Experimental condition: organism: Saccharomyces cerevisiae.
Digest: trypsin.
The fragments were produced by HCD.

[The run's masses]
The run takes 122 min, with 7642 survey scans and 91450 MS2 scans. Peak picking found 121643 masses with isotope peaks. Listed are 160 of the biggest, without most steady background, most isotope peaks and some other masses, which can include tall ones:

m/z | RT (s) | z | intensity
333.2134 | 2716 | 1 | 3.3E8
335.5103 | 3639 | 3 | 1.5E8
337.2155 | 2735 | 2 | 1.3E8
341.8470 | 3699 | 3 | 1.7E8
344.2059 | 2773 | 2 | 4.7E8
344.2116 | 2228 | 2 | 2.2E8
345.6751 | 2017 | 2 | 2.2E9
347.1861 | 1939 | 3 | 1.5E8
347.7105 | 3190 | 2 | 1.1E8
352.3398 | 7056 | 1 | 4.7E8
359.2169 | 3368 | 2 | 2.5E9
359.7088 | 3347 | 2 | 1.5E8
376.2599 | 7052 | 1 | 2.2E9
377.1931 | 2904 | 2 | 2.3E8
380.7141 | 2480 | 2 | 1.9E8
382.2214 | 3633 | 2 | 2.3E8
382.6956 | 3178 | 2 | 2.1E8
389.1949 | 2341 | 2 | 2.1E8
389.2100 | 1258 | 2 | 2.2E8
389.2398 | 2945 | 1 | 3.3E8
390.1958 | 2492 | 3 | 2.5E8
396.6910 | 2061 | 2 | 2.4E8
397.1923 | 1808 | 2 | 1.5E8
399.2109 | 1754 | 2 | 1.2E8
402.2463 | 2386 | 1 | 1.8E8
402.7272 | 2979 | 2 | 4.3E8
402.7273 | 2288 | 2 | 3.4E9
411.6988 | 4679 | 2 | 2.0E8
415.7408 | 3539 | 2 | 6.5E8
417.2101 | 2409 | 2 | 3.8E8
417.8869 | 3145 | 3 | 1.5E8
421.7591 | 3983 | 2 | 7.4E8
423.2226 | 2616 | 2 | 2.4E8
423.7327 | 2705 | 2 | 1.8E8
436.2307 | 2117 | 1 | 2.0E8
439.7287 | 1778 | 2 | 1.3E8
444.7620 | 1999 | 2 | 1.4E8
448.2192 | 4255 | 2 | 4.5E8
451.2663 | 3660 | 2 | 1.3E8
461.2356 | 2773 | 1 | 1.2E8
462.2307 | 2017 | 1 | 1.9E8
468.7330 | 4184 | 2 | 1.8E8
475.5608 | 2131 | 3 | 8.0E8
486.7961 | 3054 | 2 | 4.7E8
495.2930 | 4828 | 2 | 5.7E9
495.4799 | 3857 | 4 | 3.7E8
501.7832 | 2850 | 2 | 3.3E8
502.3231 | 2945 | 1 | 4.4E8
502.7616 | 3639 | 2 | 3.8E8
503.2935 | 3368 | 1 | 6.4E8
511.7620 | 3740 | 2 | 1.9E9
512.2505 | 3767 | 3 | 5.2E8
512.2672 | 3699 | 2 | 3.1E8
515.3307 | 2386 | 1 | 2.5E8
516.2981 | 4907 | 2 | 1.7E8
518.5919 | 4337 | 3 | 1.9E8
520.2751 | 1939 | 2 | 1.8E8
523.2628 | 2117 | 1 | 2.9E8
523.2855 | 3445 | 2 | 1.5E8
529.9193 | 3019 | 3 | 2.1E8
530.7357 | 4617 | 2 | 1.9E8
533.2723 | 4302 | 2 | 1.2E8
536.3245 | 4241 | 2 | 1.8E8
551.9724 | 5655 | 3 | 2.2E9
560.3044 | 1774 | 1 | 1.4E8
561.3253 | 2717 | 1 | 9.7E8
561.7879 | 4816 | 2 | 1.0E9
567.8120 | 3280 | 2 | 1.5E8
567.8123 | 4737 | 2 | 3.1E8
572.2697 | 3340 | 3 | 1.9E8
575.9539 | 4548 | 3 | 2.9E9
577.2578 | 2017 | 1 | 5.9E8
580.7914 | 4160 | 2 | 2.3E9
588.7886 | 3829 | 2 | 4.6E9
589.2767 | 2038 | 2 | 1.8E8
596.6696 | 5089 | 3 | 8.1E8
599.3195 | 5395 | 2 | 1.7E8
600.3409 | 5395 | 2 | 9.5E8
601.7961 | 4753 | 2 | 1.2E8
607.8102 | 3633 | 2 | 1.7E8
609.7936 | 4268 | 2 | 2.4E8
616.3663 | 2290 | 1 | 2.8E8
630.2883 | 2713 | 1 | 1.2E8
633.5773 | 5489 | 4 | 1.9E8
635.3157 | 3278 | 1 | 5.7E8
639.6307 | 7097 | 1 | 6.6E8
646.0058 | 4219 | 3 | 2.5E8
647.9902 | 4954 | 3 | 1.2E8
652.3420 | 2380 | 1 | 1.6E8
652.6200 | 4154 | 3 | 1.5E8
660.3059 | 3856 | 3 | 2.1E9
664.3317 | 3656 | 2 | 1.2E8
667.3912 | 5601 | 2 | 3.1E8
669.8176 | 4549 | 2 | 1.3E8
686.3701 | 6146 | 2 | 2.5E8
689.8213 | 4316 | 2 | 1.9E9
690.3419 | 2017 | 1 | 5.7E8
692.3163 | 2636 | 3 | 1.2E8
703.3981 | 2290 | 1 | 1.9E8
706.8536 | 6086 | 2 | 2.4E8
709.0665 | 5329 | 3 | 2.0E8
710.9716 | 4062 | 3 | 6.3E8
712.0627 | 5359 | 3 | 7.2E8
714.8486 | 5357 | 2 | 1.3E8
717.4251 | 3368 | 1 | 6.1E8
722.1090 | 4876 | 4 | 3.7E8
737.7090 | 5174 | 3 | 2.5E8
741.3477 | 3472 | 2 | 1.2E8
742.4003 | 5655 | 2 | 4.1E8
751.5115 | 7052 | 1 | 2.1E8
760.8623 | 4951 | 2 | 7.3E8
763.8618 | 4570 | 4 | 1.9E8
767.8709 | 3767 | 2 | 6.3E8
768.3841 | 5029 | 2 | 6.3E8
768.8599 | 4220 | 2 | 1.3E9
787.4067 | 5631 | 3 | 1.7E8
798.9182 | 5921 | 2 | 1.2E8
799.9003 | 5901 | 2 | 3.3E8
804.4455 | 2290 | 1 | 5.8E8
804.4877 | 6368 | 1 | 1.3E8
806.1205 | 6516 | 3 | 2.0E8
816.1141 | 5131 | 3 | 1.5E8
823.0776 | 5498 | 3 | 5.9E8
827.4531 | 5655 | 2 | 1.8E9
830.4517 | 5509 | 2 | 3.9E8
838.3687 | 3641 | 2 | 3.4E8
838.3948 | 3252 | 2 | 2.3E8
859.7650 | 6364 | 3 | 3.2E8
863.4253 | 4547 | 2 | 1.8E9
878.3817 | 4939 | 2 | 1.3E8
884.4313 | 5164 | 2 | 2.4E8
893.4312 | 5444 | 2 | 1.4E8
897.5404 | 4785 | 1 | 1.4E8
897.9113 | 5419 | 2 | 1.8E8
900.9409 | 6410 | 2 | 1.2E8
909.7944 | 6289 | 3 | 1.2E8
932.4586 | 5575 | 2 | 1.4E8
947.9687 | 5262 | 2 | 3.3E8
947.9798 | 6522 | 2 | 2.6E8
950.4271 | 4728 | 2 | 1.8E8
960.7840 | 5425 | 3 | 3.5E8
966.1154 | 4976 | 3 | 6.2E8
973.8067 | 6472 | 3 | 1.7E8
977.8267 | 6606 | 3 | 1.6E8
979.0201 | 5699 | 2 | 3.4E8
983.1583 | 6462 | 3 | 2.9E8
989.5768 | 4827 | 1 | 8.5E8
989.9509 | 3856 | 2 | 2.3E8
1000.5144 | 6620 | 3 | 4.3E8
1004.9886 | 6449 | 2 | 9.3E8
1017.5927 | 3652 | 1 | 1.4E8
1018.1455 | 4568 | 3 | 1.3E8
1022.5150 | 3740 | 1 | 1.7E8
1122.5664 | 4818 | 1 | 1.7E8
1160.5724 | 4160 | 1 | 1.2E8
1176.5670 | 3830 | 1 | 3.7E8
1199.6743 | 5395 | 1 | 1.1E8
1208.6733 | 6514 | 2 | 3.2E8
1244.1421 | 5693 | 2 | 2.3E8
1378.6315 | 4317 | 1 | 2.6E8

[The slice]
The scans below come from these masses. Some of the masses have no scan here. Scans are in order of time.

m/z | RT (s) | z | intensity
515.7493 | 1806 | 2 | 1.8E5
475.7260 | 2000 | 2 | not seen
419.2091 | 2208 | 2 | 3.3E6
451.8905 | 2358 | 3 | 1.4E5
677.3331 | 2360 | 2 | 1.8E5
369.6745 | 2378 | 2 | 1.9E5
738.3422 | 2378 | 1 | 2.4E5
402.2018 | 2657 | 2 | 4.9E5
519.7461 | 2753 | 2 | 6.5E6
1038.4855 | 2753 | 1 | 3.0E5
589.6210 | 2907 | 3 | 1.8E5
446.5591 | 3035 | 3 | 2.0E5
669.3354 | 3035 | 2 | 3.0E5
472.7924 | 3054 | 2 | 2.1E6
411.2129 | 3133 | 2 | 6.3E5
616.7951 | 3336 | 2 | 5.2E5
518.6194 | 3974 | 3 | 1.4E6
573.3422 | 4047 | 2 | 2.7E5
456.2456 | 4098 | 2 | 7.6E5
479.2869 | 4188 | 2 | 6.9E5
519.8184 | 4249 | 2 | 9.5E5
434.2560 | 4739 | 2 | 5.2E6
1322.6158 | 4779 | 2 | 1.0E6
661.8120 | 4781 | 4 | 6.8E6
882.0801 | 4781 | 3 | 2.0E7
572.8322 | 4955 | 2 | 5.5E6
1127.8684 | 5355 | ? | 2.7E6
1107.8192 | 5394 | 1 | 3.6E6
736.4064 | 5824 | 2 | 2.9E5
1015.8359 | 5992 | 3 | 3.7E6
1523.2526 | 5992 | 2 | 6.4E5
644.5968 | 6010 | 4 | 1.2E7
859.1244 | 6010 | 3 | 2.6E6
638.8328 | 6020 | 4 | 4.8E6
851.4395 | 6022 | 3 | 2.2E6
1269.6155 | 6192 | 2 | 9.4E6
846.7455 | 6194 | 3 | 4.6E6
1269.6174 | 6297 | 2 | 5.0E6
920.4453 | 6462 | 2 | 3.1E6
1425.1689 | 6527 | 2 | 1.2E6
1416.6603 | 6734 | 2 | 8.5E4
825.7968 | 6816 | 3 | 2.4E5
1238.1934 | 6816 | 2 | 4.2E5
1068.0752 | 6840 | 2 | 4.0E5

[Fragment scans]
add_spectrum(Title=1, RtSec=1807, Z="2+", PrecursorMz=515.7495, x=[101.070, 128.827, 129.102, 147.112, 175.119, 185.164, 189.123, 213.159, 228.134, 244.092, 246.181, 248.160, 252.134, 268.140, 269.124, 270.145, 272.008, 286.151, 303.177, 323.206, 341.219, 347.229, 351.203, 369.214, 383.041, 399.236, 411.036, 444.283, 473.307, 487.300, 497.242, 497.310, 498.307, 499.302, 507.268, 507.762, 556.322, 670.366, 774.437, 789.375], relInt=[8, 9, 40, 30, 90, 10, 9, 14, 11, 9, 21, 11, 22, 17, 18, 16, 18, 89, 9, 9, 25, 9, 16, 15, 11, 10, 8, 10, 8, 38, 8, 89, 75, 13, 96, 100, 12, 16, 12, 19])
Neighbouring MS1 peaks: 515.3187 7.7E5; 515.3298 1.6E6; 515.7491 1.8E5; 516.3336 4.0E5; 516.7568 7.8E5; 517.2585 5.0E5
Peak identities: 175.119 = y1; 670.366 = y6
Putative peptide: SDSASTAHVR (prob. 0.60); else none of these (prob. 0.40)

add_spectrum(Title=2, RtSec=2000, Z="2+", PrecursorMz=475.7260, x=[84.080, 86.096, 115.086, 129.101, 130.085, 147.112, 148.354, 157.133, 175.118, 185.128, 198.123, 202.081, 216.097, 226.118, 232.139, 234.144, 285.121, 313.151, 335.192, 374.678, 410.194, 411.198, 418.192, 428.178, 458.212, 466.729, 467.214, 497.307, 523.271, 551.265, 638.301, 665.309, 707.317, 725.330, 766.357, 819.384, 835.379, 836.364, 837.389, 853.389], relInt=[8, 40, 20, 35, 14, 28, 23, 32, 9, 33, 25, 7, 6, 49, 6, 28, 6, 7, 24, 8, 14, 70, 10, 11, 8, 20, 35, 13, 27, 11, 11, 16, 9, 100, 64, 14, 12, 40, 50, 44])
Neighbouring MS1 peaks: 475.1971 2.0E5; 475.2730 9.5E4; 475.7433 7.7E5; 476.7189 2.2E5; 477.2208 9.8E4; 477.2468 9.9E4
Peak identities: 147.112 = y1; 234.144 = y2; 335.192 = y3; 523.271 = y5; 638.301 = y6; 725.330 = y7; 853.389 = y8; 226.118 = b2; 313.151 = b3; 428.178 = b4; 129.101 = y1-H2O; 130.085 = y1-NH3; 707.317 = y7-H2O; 835.379 = y8-H2O; 836.364 = y8-NH3; 418.192 = y8-H2O++; 198.123 = a2; 467.214 = precursor-NH3++; 216.097 = internal-QS; 84.080 = immonium K-NH3
Putative peptide: PQSDSTTSK (prob. 0.99)

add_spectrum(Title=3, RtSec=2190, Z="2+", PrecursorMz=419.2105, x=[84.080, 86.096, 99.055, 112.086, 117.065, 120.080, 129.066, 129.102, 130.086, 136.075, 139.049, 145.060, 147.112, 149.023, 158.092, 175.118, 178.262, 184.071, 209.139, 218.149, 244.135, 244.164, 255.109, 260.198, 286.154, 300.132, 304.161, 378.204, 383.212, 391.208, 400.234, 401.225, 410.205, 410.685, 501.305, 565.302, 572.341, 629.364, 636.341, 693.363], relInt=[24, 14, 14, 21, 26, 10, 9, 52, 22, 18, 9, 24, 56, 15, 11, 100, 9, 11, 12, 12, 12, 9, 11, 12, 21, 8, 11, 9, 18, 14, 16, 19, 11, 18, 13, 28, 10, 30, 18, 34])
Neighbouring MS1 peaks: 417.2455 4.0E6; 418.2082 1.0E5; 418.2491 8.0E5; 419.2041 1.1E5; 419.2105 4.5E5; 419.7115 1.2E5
Peak identities: 147.112 = y1; 260.198 = y2; 565.302 = y5; 636.341 = y6; 693.363 = y7; 145.060 = b2; 129.102 = y1-H2O; 130.086 = y1-NH3; 501.305 = y5-CH4SO; 572.341 = y6-CH4SO; 629.364 = y7-CH4SO; 184.071 = b3-H2O; 255.109 = b4-H2O; 117.065 = a2; 410.205 = precursor-H2O++; 84.080 = immonium K-NH3; 86.096 = immonium L/I
Putative peptide: GSGAM[+15.9949]SAIK (prob. 0.99)

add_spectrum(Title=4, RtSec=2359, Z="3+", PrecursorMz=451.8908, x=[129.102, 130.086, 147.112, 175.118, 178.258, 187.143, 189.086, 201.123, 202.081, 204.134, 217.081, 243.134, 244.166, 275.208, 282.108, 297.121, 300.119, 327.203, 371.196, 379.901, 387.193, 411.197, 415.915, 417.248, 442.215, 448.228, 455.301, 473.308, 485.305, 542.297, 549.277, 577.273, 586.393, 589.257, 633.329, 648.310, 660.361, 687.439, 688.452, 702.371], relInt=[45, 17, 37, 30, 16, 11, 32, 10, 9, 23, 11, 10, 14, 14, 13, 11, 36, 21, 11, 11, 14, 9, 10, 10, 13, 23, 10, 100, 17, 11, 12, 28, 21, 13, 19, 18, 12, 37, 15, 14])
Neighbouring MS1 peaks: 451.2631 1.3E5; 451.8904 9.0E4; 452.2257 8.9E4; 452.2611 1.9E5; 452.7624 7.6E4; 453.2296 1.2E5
Peak identities: 147.112 = y1; 204.134 = y2; 448.228 = b3; 577.273 = b4; 648.310 = b5; 129.102 = y1-H2O; 130.086 = y1-NH3; 542.297 = y5-NH3; 549.277 = a4
Putative peptide: RYQEAM[+15.9949]QQVGK (prob. 0.99)

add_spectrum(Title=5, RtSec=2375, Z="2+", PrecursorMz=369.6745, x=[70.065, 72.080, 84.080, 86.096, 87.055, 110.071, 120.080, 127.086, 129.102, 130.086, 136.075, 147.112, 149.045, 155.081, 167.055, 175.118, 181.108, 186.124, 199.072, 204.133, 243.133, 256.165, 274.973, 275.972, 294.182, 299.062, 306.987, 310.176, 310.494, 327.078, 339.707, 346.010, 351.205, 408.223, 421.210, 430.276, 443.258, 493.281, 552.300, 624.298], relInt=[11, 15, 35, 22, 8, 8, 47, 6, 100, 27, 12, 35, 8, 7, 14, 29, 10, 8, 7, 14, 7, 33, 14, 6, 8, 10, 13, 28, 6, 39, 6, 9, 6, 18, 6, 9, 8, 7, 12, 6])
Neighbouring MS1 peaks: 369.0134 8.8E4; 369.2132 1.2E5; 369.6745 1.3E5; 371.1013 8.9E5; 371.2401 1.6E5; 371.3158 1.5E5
Peak identities: 147.112 = y1; 294.182 = y2; 351.205 = y3; 408.223 = y4; 624.298 = y6; 129.102 = y1-H2O; 130.086 = y1-NH3; 87.055 = a1; 84.080 = immonium K-NH3; 120.080 = immonium F
Putative peptide: NSEGGFK (prob. 0.99)

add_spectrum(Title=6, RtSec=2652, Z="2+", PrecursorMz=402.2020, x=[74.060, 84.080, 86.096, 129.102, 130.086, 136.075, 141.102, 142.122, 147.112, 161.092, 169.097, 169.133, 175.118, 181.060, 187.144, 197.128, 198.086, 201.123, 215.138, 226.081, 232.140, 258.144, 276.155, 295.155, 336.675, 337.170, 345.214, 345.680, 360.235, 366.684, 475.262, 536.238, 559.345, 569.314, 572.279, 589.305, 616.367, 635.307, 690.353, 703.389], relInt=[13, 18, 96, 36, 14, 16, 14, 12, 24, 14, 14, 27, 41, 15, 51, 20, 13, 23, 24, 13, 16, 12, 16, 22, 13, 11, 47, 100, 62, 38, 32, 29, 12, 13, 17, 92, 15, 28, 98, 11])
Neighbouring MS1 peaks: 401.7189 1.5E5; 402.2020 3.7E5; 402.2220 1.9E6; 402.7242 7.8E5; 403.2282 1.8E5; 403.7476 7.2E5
Peak identities: 147.112 = y1; 276.155 = y2; 536.238 = y4; 635.307 = y5; 366.684 = y6++; 169.097 = b2; 129.102 = y1-H2O; 130.086 = y1-NH3; 258.144 = y2-H2O; 141.102 = a2; 84.080 = immonium K-NH3
Putative peptide: APVMEEK (prob. 0.99)

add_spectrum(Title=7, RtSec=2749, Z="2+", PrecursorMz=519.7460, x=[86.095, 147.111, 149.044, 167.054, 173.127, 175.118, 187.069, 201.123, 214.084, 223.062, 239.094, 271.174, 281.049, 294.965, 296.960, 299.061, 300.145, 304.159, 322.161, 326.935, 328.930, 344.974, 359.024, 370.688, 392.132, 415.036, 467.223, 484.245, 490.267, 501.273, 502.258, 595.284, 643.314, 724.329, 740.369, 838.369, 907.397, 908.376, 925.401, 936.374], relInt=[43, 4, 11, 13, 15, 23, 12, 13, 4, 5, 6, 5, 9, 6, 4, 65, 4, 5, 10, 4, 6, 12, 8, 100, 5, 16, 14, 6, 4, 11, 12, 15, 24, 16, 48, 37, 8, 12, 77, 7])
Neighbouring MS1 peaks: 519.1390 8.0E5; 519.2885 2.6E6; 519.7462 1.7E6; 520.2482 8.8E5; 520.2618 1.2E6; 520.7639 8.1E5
Peak identities: 175.118 = y1; 304.159 = y2; 467.223 = y3; 595.284 = y4; 724.329 = y5; 838.369 = y6; 925.401 = y7; 201.123 = b2; 907.397 = y7-H2O; 908.376 = y7-NH3; 173.127 = a2; 86.095 = immonium L/I
Putative peptide: ISNEQYER (prob. 0.99)

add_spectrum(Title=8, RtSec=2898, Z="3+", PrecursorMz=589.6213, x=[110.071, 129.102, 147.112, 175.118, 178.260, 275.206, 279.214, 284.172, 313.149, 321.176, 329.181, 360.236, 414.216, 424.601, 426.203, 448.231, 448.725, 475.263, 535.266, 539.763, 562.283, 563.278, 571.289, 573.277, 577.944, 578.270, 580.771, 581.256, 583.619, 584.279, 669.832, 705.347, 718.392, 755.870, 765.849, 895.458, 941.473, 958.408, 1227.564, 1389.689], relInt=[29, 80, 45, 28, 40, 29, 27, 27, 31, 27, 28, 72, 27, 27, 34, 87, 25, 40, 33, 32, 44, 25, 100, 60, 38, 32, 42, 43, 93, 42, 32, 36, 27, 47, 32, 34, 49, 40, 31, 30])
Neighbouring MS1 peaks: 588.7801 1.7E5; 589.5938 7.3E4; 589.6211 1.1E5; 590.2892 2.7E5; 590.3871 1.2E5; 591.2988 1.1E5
Peak identities: 147.112 = y1; 284.172 = y2; 941.473 = y8; 539.763 = y9++; 669.832 = y11++; 705.347 = y12++; 755.870 = y13++; 578.270 = b10++; 129.102 = y1-H2O; 583.619 = precursor-H2O+++; 329.181 = internal-SLQ; 110.071 = immonium H
Putative peptide: QQTAM[+15.9949]IHESLQAEHK (prob. 0.99)

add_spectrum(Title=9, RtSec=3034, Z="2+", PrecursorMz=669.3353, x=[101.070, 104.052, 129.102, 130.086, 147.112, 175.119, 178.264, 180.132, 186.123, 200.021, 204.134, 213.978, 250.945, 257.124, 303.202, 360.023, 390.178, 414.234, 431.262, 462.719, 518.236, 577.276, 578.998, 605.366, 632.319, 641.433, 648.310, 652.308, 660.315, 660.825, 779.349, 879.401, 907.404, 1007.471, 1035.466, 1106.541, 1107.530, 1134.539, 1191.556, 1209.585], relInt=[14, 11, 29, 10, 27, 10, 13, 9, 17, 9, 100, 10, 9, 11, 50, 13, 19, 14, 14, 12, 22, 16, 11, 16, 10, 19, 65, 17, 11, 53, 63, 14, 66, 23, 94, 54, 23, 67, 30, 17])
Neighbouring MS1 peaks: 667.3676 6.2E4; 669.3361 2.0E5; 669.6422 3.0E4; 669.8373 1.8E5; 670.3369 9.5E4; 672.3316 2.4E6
Relative to scan 4, the neutral mass is about 15.99 Da lighter. Recurring here: that scan's b4, b5, y1 and y2.
Peak identities: 147.112 = y1; 204.134 = y2; 303.202 = y3; 431.262 = y4; 577.276 = b4; 648.310 = b5; 779.349 = b6; 390.178 = b6++; 907.404 = b7; 1035.466 = b8; 518.236 = b8++; 1134.539 = b9; 1191.556 = b10; 129.102 = y1-H2O; 130.086 = y1-NH3; 186.123 = y2-H2O; 414.234 = y4-NH3; 1007.471 = a8; 1106.541 = a9; 660.825 = precursor-NH3++; 257.124 = internal-QQ; 101.070 = immonium Q; 104.052 = immonium M
Putative peptide: RYQEAMQQVGK (prob. 0.99)

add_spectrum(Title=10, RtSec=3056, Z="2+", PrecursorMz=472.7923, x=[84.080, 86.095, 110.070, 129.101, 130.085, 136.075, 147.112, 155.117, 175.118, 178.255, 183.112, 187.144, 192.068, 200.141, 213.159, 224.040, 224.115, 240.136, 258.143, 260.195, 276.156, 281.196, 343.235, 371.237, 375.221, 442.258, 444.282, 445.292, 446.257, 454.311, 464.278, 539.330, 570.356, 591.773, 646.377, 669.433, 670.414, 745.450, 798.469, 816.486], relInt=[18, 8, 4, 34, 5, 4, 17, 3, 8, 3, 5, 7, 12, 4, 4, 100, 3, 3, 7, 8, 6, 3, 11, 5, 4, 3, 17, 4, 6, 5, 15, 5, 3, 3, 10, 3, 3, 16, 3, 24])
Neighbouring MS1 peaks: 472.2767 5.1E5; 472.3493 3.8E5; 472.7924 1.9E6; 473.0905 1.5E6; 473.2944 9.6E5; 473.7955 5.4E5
Peak identities: 147.112 = y1; 276.156 = y2; 375.221 = y3; 446.257 = y4; 646.377 = y6; 745.450 = y7; 816.486 = y8; 200.141 = b2; 570.356 = b6; 669.433 = b7; 798.469 = b8; 129.101 = y1-H2O; 130.085 = y1-NH3; 258.143 = y2-H2O; 183.112 = b2-NH3; 281.196 = b3-H2O; 464.278 = precursor-NH3++; 84.080 = immonium K-NH3; 86.095 = immonium L/I
Putative peptide: KAVSLAVEK (prob. 0.99)

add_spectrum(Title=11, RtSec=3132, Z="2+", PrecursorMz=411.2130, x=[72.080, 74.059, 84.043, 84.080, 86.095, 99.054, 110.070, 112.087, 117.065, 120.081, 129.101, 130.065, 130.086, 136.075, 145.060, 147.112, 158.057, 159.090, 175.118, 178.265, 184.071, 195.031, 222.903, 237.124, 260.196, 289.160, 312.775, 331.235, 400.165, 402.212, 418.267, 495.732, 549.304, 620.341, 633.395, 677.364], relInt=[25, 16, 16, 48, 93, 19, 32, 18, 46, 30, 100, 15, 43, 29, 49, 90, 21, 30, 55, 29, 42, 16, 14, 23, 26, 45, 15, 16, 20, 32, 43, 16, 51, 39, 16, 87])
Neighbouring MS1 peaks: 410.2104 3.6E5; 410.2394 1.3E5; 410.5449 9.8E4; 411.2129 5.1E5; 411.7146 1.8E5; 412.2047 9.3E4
Compared with scan 3, this peptide measures about 16.00 Da lighter. Shared peaks include scan 3's b2, y1 and y2. Moved by the same mass: scan 3's y5 to 549.304, y6 to 620.341, y7 to 677.364.
Peak identities: 147.112 = y1; 260.196 = y2; 331.235 = y3; 418.267 = y4; 549.304 = y5; 620.341 = y6; 677.364 = y7; 145.060 = b2; 129.101 = y1-H2O; 130.086 = y1-NH3; 184.071 = b3-H2O; 117.065 = a2; 84.080 = immonium K-NH3; 86.095 = immonium L/I
Putative peptide: GSGAMSAIK (prob. 0.99)

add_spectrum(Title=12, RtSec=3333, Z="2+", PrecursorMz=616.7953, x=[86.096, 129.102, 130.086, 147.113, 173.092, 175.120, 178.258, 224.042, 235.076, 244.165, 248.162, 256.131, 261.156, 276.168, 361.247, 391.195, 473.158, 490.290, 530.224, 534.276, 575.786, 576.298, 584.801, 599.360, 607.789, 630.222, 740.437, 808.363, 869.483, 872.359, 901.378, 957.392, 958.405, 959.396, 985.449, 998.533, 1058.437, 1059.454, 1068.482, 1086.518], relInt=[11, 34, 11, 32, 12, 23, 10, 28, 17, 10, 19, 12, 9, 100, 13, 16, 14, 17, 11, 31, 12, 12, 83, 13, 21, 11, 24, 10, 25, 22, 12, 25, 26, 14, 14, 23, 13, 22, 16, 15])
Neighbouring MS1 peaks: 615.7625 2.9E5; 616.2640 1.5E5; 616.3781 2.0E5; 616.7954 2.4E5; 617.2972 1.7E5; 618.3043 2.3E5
Peak identities: 147.113 = y1; 248.162 = y2; 361.247 = y3; 490.290 = y4; 740.437 = y6; 869.483 = y7; 998.533 = y8; 235.076 = b2; 630.222 = b5; 872.359 = b7; 985.449 = b8; 129.102 = y1-H2O; 130.086 = y1-NH3; 534.276 = y9-H2O++; 1068.482 = b9-H2O; 584.801 = precursor-CH4SO++; 607.789 = precursor-H2O++; 86.096 = immonium L/I
Putative peptide: M[+15.9949]SEEHLELTK (prob. 0.99)

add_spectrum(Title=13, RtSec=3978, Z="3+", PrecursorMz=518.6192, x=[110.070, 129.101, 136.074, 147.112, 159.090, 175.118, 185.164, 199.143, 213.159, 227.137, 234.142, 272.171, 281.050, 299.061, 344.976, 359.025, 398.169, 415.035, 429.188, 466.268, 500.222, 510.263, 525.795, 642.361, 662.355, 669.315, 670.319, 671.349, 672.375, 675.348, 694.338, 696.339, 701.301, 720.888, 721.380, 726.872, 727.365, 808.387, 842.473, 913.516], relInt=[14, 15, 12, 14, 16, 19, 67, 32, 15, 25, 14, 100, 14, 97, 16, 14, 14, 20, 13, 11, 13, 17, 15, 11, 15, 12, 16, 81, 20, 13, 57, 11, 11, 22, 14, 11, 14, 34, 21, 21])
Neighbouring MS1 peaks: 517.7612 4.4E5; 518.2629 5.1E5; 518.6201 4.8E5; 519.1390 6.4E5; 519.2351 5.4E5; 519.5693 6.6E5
Peak identities: 147.112 = y1; 234.142 = y2; 642.361 = y6; 842.473 = y8; 913.516 = y9; 525.795 = y10++; 671.349 = y13++; 720.888 = y14++; 213.159 = b2; 129.101 = y1-H2O; 466.268 = y4-H2O; 662.355 = y13-H2O++; 185.164 = a2; 429.188 = internal-SGFH; 110.070 = immonium H
Putative peptide: LVSGFHASIGTHLSK (prob. 0.99)

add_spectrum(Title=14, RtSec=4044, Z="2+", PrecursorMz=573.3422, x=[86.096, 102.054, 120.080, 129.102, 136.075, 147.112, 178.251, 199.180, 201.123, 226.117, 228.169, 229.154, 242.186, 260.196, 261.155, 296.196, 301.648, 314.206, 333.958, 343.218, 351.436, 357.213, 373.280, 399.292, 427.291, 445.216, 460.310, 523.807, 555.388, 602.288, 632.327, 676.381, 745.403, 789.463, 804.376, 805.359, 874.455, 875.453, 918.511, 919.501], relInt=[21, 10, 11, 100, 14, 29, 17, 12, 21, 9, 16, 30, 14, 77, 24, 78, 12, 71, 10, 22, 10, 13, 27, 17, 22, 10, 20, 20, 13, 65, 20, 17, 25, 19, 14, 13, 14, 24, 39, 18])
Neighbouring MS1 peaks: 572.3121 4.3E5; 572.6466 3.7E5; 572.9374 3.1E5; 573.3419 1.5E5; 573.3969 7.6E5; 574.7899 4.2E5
Peak identities: 147.112 = y1; 260.196 = y2; 373.280 = y3; 460.310 = y4; 676.381 = y6; 789.463 = y7; 918.511 = y8; 523.807 = y9++; 228.169 = b2; 357.213 = b3; 129.102 = y1-H2O; 242.186 = y2-H2O; 296.196 = internal-SIL-H2O; 314.206 = internal-SIL; 86.096 = immonium L/I; 102.054 = immonium E
Putative peptide: VKELSESILK (prob. 0.99)

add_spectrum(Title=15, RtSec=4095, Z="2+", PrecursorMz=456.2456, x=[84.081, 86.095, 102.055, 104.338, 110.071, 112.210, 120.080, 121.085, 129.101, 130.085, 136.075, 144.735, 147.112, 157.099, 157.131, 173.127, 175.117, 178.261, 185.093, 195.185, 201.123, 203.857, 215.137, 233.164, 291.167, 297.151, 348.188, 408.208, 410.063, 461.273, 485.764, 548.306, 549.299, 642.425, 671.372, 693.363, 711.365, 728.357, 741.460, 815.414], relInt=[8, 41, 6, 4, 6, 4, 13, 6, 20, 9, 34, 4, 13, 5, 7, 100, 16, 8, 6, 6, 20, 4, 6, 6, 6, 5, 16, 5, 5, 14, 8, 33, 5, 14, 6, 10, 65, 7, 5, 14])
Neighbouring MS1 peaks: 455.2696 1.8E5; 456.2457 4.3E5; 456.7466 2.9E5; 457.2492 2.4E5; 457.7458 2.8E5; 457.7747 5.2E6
Peak identities: 147.112 = y1; 291.167 = y3; 348.188 = y4; 461.273 = y5; 548.306 = y6; 711.365 = y7; 201.123 = b2; 129.101 = y1-H2O; 130.085 = y1-NH3; 693.363 = y7-H2O; 173.127 = a2; 84.081 = immonium K-NH3; 86.095 = immonium L/I; 136.075 = immonium Y
Putative peptide: SLYSLGGSK (prob. 0.99)

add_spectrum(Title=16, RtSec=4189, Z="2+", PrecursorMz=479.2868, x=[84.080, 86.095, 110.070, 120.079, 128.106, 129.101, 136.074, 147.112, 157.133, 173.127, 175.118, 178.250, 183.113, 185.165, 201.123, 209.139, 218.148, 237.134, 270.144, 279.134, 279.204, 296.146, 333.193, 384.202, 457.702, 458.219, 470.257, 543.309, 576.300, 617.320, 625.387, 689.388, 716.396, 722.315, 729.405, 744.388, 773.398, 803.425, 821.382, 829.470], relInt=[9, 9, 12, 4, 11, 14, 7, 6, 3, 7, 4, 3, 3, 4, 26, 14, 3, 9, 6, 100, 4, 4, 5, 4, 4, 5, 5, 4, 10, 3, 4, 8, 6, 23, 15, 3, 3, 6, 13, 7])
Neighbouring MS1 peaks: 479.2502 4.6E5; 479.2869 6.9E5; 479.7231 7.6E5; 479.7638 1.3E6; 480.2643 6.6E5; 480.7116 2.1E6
Peak identities: 147.112 = y1; 333.193 = y2; 470.257 = y3; 617.320 = y4; 716.396 = y5; 829.470 = y6; 625.387 = b5; 129.101 = y1-H2O; 84.080 = immonium K-NH3; 86.095 = immonium L/I; 110.070 = immonium H; 120.079 = immonium F
Putative peptide: KLVFHWK (prob. 0.99)

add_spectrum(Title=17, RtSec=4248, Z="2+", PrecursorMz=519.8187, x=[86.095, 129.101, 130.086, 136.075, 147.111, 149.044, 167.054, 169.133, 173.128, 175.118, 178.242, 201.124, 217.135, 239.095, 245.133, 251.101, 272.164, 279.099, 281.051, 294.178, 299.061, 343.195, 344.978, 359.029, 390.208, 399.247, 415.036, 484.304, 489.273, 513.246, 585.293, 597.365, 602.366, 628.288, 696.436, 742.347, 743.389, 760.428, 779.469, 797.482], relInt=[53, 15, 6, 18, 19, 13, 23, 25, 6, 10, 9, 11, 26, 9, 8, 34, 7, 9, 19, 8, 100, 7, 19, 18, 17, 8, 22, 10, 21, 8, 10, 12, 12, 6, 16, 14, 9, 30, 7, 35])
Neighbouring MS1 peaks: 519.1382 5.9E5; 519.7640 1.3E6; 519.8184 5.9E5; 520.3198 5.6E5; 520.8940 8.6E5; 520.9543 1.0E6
Peak identities: 147.111 = y1; 597.365 = y5; 696.436 = y6; 797.482 = y7; 399.247 = y7++; 484.304 = y9++; 343.195 = b4; 129.101 = y1-H2O; 130.086 = y1-NH3; 779.469 = y7-H2O; 86.095 = immonium L/I
Putative peptide: AGITVHSLIK (prob. 0.99)

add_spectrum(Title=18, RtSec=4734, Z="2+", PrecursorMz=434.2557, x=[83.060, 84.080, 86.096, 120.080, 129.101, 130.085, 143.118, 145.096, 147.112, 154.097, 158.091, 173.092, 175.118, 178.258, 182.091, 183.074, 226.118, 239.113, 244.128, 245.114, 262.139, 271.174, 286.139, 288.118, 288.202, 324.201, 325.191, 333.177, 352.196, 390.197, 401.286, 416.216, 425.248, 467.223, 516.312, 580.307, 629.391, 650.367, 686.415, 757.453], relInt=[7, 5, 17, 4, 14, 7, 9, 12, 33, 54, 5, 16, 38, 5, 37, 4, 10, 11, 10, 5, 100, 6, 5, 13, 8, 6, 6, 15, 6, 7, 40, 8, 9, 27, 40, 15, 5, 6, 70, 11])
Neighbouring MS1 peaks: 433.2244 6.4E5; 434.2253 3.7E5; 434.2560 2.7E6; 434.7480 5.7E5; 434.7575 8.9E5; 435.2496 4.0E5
Peak identities: 175.118 = y1; 288.202 = y2; 401.286 = y3; 467.223 = b4; 580.307 = b5; 158.091 = y1-NH3; 271.174 = y2-NH3; 352.196 = a3; 425.248 = precursor-H2O++; 86.096 = immonium L/I
Putative peptide: HLESILR (prob. 0.40); else [+42.0106]-TVHSILR (prob. 0.10); else none of these (prob. 0.50)
The fragments do not clearly separate these candidates.

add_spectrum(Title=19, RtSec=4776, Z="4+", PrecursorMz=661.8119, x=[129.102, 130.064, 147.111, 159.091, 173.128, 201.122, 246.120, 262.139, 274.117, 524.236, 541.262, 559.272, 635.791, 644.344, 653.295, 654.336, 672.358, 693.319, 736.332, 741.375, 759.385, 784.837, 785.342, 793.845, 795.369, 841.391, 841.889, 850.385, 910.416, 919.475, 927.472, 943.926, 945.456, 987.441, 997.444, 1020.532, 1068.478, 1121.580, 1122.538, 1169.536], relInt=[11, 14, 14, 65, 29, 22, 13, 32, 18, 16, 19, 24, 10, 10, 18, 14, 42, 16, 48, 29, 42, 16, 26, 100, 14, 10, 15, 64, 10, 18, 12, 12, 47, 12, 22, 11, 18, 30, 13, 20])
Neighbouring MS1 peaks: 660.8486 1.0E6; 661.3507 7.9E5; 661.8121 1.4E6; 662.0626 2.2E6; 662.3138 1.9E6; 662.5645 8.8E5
Peak identities: 147.111 = y1; 262.139 = y2; 524.236 = y4; 910.416 = y7; 997.444 = y8; 1068.478 = y9; 1169.536 = y10; 635.791 = y11++; 736.332 = y13++; 793.845 = y14++; 850.385 = y15++; 559.272 = b5; 672.358 = b6; 759.385 = b7; 945.456 = b8; 129.102 = y1-H2O; 784.837 = y14-H2O++; 785.342 = y14-NH3++; 841.391 = y15-H2O++; 541.262 = b5-H2O; 654.336 = b6-H2O; 741.375 = b7-H2O; 173.128 = internal-IS-CO; 201.122 = internal-IS; 274.117 = internal-SW; 159.091 = immonium W; 841.889 = y15-H2O++ M+1
Putative peptide: KAEETISWLDSNTTASKEEFDDK (prob. 0.99)

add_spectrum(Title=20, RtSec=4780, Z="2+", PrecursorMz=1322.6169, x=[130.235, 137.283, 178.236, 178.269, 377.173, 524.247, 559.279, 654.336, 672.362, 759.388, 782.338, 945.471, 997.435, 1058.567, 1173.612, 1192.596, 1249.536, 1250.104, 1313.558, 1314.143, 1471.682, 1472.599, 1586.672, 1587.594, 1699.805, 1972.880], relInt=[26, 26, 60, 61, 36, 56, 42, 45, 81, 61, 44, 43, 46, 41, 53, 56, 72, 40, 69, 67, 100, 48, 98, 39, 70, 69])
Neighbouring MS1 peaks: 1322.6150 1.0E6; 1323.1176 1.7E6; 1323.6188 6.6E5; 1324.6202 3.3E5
Same neutral mass as scan 19, in a different charge state and at about the same time. Recurring here: that scan's b5, b6, b7, b8, y4 and y8.
Peak identities: 377.173 = y3; 524.247 = y4; 782.338 = y6; 997.435 = y8; 1471.682 = y13; 1586.672 = y14; 1699.805 = y15; 1972.880 = y17; 559.279 = b5; 672.362 = b6; 759.388 = b7; 945.471 = b8; 1058.567 = b9; 654.336 = b6-H2O
Putative peptide: KAEETISWLDSNTTASKEEFDDK (prob. 0.90)

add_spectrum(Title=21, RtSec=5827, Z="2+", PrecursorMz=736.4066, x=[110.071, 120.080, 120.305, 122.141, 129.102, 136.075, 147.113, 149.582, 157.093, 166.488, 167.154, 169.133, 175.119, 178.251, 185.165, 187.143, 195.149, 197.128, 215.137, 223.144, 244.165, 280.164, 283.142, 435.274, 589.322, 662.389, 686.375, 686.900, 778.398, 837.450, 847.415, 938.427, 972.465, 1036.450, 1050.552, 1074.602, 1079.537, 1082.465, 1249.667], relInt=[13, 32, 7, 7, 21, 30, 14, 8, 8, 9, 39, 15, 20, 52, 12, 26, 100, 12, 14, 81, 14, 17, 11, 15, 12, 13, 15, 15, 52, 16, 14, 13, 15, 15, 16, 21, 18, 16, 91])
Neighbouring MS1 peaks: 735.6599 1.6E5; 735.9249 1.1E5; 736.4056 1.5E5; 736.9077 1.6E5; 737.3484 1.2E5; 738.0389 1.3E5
Peak identities: none made
Putative peptide: none found

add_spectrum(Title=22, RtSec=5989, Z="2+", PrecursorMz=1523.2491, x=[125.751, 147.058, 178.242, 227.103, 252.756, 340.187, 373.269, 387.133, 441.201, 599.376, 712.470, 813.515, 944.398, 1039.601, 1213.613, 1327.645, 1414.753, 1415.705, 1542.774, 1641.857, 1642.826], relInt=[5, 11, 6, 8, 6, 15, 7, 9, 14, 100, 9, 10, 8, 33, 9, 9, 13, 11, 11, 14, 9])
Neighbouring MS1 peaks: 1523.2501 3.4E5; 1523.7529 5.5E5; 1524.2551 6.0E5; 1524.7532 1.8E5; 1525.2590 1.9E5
Peak identities: 599.376 = y5; 712.470 = y6; 813.515 = y7; 1039.601 = y9; 1414.753 = y12; 1542.774 = y13; 1641.857 = y14; 227.103 = internal-PE; 340.187 = internal-IPE; 387.133 = internal-C[+71.0371]PD; 441.201 = internal-PDVE
Putative peptide: TIC[+71.0371]PDVENSQFVVQSNC[+71.0371]PETIPEILK (prob. 0.90)

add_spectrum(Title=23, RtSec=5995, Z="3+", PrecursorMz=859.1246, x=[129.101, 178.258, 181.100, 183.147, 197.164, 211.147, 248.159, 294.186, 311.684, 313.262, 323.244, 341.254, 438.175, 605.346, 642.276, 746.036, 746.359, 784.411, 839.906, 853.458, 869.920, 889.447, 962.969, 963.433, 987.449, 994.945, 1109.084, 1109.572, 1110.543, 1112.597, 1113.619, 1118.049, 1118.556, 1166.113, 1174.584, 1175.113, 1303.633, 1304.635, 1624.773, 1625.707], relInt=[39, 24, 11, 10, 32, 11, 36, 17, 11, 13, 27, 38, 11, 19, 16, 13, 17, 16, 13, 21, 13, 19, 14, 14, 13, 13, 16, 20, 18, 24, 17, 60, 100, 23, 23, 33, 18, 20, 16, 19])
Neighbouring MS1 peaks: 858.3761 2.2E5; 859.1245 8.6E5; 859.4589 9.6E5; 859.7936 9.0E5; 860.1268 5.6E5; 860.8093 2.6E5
Peak identities: 248.159 = y2; 889.447 = y7; 1303.633 = y11; 1624.773 = y13; 1118.049 = y19++; 1174.584 = y20++; 341.254 = b3; 129.101 = y1-H2O; 987.449 = y8-NH3; 211.147 = b2-NH3; 323.244 = b3-H2O; 313.262 = a3; 853.458 = precursor-NH3+++; 1118.556 = y19++ M+1; 1304.635 = y11 M+1
Putative peptide: KVLPTLSVLFC[+71.0371]GEIDHFKNDTK (prob. 0.90)

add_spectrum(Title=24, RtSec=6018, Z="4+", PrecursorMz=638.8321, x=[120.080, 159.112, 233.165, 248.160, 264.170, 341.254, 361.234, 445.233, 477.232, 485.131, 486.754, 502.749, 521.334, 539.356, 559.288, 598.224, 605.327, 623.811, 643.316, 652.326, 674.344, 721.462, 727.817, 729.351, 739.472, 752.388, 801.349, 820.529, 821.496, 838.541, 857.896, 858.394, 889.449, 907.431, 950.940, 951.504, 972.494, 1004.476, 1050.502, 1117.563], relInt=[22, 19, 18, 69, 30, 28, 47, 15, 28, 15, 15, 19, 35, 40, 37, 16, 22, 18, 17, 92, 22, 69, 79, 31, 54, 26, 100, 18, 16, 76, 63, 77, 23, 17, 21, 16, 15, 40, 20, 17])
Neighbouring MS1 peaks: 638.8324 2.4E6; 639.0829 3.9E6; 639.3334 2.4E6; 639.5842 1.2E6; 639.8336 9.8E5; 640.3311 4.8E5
Peak identities: 248.160 = y2; 477.232 = y4; 605.327 = y5; 752.388 = y6; 889.449 = y7; 445.233 = y7++; 1004.476 = y8; 502.749 = y8++; 1117.563 = y9; 559.288 = y9++; 623.811 = y10++; 652.326 = y11++; 727.817 = y12++; 801.349 = y13++; 857.896 = y14++; 907.431 = y15++; 950.940 = y16++; 341.254 = b3; 539.356 = b5; 739.472 = b7; 838.541 = b8; 643.316 = y11-H2O++; 721.462 = b7-H2O; 361.234 = b7-H2O++; 820.529 = b8-H2O; 485.131 = internal-FC[+47.9847]GE; 120.080 = immonium F; 858.394 = y14++ M+1
Putative peptide: KVLPTLSVLFC[+47.9847]GEIDHFKNDTK (prob. 0.40); else none of these (prob. 0.60)

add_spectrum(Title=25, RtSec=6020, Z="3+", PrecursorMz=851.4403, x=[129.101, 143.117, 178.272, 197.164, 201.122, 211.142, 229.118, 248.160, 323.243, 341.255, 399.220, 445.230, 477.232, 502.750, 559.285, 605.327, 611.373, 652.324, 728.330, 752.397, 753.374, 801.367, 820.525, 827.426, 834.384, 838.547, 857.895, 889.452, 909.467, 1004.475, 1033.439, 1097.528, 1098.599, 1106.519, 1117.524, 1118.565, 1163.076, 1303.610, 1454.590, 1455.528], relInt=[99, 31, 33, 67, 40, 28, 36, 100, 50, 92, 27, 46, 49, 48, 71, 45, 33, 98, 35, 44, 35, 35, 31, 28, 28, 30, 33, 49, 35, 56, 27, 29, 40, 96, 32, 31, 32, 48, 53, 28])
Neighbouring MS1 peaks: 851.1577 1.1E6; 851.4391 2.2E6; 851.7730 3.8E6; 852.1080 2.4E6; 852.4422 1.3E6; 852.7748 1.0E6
Peak identities: 248.160 = y2; 477.232 = y4; 605.327 = y5; 752.397 = y6; 889.452 = y7; 445.230 = y7++; 1004.475 = y8; 502.750 = y8++; 559.285 = y9++; 1303.610 = y11; 652.324 = y11++; 857.895 = y14++; 1106.519 = y19++; 1163.076 = y20++; 341.255 = b3; 838.547 = b8; 129.101 = y1-H2O; 1097.528 = y19-H2O++; 211.142 = b2-NH3; 323.243 = b3-H2O; 820.525 = b8-H2O; 201.122 = internal-LS; 229.118 = internal-ID; 611.373 = internal-PTLSVL
Putative peptide: KVLPTLSVLFC[+47.9847]GEIDHFKNDTK (prob. 0.40); else none of these (prob. 0.60)

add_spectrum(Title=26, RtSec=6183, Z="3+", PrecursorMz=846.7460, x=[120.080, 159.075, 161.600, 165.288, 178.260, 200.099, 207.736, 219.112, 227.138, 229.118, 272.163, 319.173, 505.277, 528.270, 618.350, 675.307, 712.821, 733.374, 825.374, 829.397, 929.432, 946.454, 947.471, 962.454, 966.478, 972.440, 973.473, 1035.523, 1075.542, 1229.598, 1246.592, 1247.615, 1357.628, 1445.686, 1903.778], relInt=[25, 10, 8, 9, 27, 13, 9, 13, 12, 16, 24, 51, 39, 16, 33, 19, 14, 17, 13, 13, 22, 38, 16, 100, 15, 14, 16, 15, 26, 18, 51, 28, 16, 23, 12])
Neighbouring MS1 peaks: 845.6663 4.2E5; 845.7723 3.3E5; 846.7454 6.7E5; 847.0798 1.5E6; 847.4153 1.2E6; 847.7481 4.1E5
Peak identities: 319.173 = y3; 505.277 = y5; 618.350 = y6; 733.374 = y7; 962.454 = y9; 1075.542 = y10; 1246.592 = y12; 1445.686 = y14; 159.075 = b2; 272.163 = b3; 946.454 = b9; 829.397 = y8-H2O; 1229.598 = y12-NH3; 1357.628 = y13-NH3; 929.432 = b9-NH3; 200.099 = internal-AQ; 219.112 = internal-FA; 229.118 = internal-ID; 120.080 = immonium F
Putative peptide: SALFANDNLFAQGNIDNDLSVSGR (prob. 0.90)

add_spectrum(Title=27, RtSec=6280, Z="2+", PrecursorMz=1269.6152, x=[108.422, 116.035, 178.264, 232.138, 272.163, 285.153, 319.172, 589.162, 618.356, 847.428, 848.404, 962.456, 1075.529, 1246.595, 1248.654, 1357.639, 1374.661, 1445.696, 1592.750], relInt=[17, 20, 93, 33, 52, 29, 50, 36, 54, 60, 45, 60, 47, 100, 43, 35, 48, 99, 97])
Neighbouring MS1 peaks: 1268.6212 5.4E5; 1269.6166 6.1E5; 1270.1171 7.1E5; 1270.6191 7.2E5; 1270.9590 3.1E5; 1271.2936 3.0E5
Same neutral mass as scan 26, at another charge, but 2 min later. The peaks in common include that scan's b3, y3, y6, y9, y10, y12 and y14.
Peak identities: 232.138 = y2; 319.172 = y3; 618.356 = y6; 847.428 = y8; 962.456 = y9; 1075.529 = y10; 1246.595 = y12; 1374.661 = y13; 1445.696 = y14; 1592.750 = y15; 272.163 = b3; 1357.639 = y13-NH3; 285.153 = internal-GNI
Putative peptide: SALFANDNLFAQGNIDNDLSVSGR (prob. 0.90)

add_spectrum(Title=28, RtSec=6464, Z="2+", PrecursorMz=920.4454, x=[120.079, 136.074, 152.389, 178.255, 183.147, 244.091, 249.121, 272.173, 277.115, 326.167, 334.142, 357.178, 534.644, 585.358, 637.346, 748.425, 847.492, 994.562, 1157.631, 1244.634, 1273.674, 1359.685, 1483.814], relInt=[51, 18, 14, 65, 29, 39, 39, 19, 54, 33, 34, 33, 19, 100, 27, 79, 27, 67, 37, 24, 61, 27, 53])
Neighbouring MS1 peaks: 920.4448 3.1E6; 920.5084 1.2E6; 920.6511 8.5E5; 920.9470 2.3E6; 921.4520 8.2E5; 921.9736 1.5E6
Peak identities: 585.358 = y5; 748.425 = y6; 847.492 = y7; 994.562 = y8; 1157.631 = y9; 1244.634 = y10; 1359.685 = y11; 277.115 = b2; 334.142 = b3; 249.121 = a2; 120.079 = immonium F; 136.074 = immonium Y
Putative peptide: FEGFDSYFVYPDLIK (prob. 0.99)

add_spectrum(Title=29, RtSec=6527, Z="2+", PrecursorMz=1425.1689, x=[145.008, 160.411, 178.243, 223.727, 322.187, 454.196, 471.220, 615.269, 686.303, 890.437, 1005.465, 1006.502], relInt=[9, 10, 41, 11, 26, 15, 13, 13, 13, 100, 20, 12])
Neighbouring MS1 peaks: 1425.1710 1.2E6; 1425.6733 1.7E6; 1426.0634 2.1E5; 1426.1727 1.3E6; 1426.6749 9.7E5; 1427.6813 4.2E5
Peak identities: 322.187 = y2; 890.437 = y7; 1005.465 = y8; 471.220 = b4; 615.269 = b6; 454.196 = b4-NH3
Putative peptide: QENVSGVYLSQFESYIDPEINDFR (prob. 0.60); else none of these (prob. 0.40)

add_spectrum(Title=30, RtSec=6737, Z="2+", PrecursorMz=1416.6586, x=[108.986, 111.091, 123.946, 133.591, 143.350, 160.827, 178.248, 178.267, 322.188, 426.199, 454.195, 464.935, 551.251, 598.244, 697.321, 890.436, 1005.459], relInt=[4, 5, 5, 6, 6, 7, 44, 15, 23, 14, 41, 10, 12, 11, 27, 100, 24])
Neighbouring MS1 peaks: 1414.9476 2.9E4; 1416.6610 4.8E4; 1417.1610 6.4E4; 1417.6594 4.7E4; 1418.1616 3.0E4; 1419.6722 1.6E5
Peak identities: 322.188 = y2; 551.251 = y4; 890.436 = y7; 1005.459 = y8; 454.195 = b4; 598.244 = b6; 697.321 = b7; 426.199 = a4
Putative peptide: [-17.0265]-QENVSGVYLSQFESYIDPEINDFR (prob. 0.90)

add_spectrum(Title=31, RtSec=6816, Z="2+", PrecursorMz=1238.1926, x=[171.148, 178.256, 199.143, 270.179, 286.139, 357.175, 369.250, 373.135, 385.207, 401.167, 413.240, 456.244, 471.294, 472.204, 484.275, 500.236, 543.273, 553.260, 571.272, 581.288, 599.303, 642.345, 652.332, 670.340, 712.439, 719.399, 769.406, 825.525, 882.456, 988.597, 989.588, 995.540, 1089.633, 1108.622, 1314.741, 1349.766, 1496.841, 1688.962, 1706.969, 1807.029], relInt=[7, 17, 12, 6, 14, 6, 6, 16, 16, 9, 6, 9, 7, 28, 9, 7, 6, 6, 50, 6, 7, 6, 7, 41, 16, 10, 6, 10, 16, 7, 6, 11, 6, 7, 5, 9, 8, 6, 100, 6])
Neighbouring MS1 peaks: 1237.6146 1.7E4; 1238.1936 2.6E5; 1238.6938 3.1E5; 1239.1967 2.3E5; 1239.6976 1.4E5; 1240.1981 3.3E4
Peak identities: 719.399 = y7; 882.456 = y8; 995.540 = y9; 1108.622 = y10; 1349.766 = y12; 1496.841 = y13; 1706.969 = y15; 199.143 = b2; 413.240 = b4; 484.275 = b5; 599.303 = b6; 670.340 = b7; 769.406 = b8; 1688.962 = y15-H2O; 581.288 = b6-H2O; 652.332 = b7-H2O; 171.148 = a2; 642.345 = a7; 286.139 = internal-VDA; 357.175 = internal-ADAV; 373.135 = internal-DADA; 385.207 = internal-VVDA; 401.167 = internal-VDAD; 471.294 = internal-PLFI; 712.439 = internal-PLFIQL
Putative peptide: VVVDADAVPLFIQLLYTGSVEVK (prob. 0.99)

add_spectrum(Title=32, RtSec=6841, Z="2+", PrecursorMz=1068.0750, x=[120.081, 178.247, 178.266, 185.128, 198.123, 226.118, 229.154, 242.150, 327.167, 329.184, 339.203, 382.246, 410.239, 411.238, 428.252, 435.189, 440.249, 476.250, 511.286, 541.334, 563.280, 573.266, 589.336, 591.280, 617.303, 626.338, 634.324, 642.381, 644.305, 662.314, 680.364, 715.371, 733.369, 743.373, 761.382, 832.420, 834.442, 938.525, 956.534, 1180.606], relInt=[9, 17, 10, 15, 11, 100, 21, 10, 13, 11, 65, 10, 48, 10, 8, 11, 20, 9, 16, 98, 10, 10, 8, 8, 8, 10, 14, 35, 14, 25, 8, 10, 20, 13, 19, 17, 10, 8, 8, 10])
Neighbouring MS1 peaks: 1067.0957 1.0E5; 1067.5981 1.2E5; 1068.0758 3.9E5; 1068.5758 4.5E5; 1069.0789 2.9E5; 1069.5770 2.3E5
Peak identities: 541.334 = y5; 642.381 = y6; 956.534 = y9; 435.189 = b4; 591.280 = b6; 662.314 = b7; 761.382 = b8; 832.420 = b9; 185.128 = y2-H2O; 938.525 = y9-H2O; 573.266 = b6-H2O; 644.305 = b7-H2O; 743.373 = b8-H2O; 563.280 = a6; 634.324 = a7; 242.150 = internal-AVA; 327.167 = internal-TPQ; 329.184 = internal-LQS; 339.203 = internal-PQL; 410.239 = internal-PQLA; 428.252 = internal-LQSV; 440.249 = internal-TPQL; 476.250 = internal-SFLQ; 120.081 = immonium F
Putative peptide: GEFTGVAVASFLQSVTPQLAL (prob. 0.90)

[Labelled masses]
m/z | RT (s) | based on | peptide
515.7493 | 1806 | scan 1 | SDSASTAHVR (uncertain)
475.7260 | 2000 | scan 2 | PQSDSTTSK
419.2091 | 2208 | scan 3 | GSGAM[+15.9949]SAIK
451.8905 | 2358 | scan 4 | RYQEAM[+15.9949]QQVGK
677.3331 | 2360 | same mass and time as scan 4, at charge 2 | RYQEAM[+15.9949]QQVGK
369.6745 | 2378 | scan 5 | NSEGGFK
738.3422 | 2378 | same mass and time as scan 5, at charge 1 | NSEGGFK
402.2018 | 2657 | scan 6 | APVMEEK
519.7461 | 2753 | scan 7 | ISNEQYER
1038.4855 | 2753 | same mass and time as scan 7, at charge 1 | ISNEQYER
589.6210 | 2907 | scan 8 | QQTAM[+15.9949]IHESLQAEHK
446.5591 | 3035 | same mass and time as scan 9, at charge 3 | RYQEAMQQVGK
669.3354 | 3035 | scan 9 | RYQEAMQQVGK
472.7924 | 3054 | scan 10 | KAVSLAVEK
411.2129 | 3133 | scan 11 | GSGAMSAIK
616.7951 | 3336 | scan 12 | M[+15.9949]SEEHLELTK
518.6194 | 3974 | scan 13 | LVSGFHASIGTHLSK
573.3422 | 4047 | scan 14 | VKELSESILK
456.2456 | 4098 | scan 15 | SLYSLGGSK
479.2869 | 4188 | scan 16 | KLVFHWK
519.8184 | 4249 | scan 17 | AGITVHSLIK
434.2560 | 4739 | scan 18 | HLESILR (only a guess)
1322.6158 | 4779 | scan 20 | KAEETISWLDSNTTASKEEFDDK
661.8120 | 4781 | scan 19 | KAEETISWLDSNTTASKEEFDDK
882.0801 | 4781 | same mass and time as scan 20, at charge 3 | KAEETISWLDSNTTASKEEFDDK
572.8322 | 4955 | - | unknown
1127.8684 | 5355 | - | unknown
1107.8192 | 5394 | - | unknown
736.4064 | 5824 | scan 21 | unknown
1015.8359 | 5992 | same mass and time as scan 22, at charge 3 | TIC[+71.0371]PDVENSQFVVQSNC[+71.0371]PETIPEILK
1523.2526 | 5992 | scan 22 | TIC[+71.0371]PDVENSQFVVQSNC[+71.0371]PETIPEILK
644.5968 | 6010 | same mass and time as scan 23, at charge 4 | KVLPTLSVLFC[+71.0371]GEIDHFKNDTK
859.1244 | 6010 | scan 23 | KVLPTLSVLFC[+71.0371]GEIDHFKNDTK
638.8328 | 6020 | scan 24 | KVLPTLSVLFC[+47.9847]GEIDHFKNDTK (only a guess)
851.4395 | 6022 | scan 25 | KVLPTLSVLFC[+47.9847]GEIDHFKNDTK (only a guess)
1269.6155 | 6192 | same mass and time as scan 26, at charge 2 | SALFANDNLFAQGNIDNDLSVSGR
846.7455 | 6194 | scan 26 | SALFANDNLFAQGNIDNDLSVSGR
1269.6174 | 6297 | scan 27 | SALFANDNLFAQGNIDNDLSVSGR
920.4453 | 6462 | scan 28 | FEGFDSYFVYPDLIK
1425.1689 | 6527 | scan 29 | QENVSGVYLSQFESYIDPEINDFR (uncertain)
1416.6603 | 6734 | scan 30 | [-17.0265]-QENVSGVYLSQFESYIDPEINDFR
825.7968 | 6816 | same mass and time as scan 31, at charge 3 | VVVDADAVPLFIQLLYTGSVEVK
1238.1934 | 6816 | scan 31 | VVVDADAVPLFIQLLYTGSVEVK
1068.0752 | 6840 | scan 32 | GEFTGVAVASFLQSVTPQLAL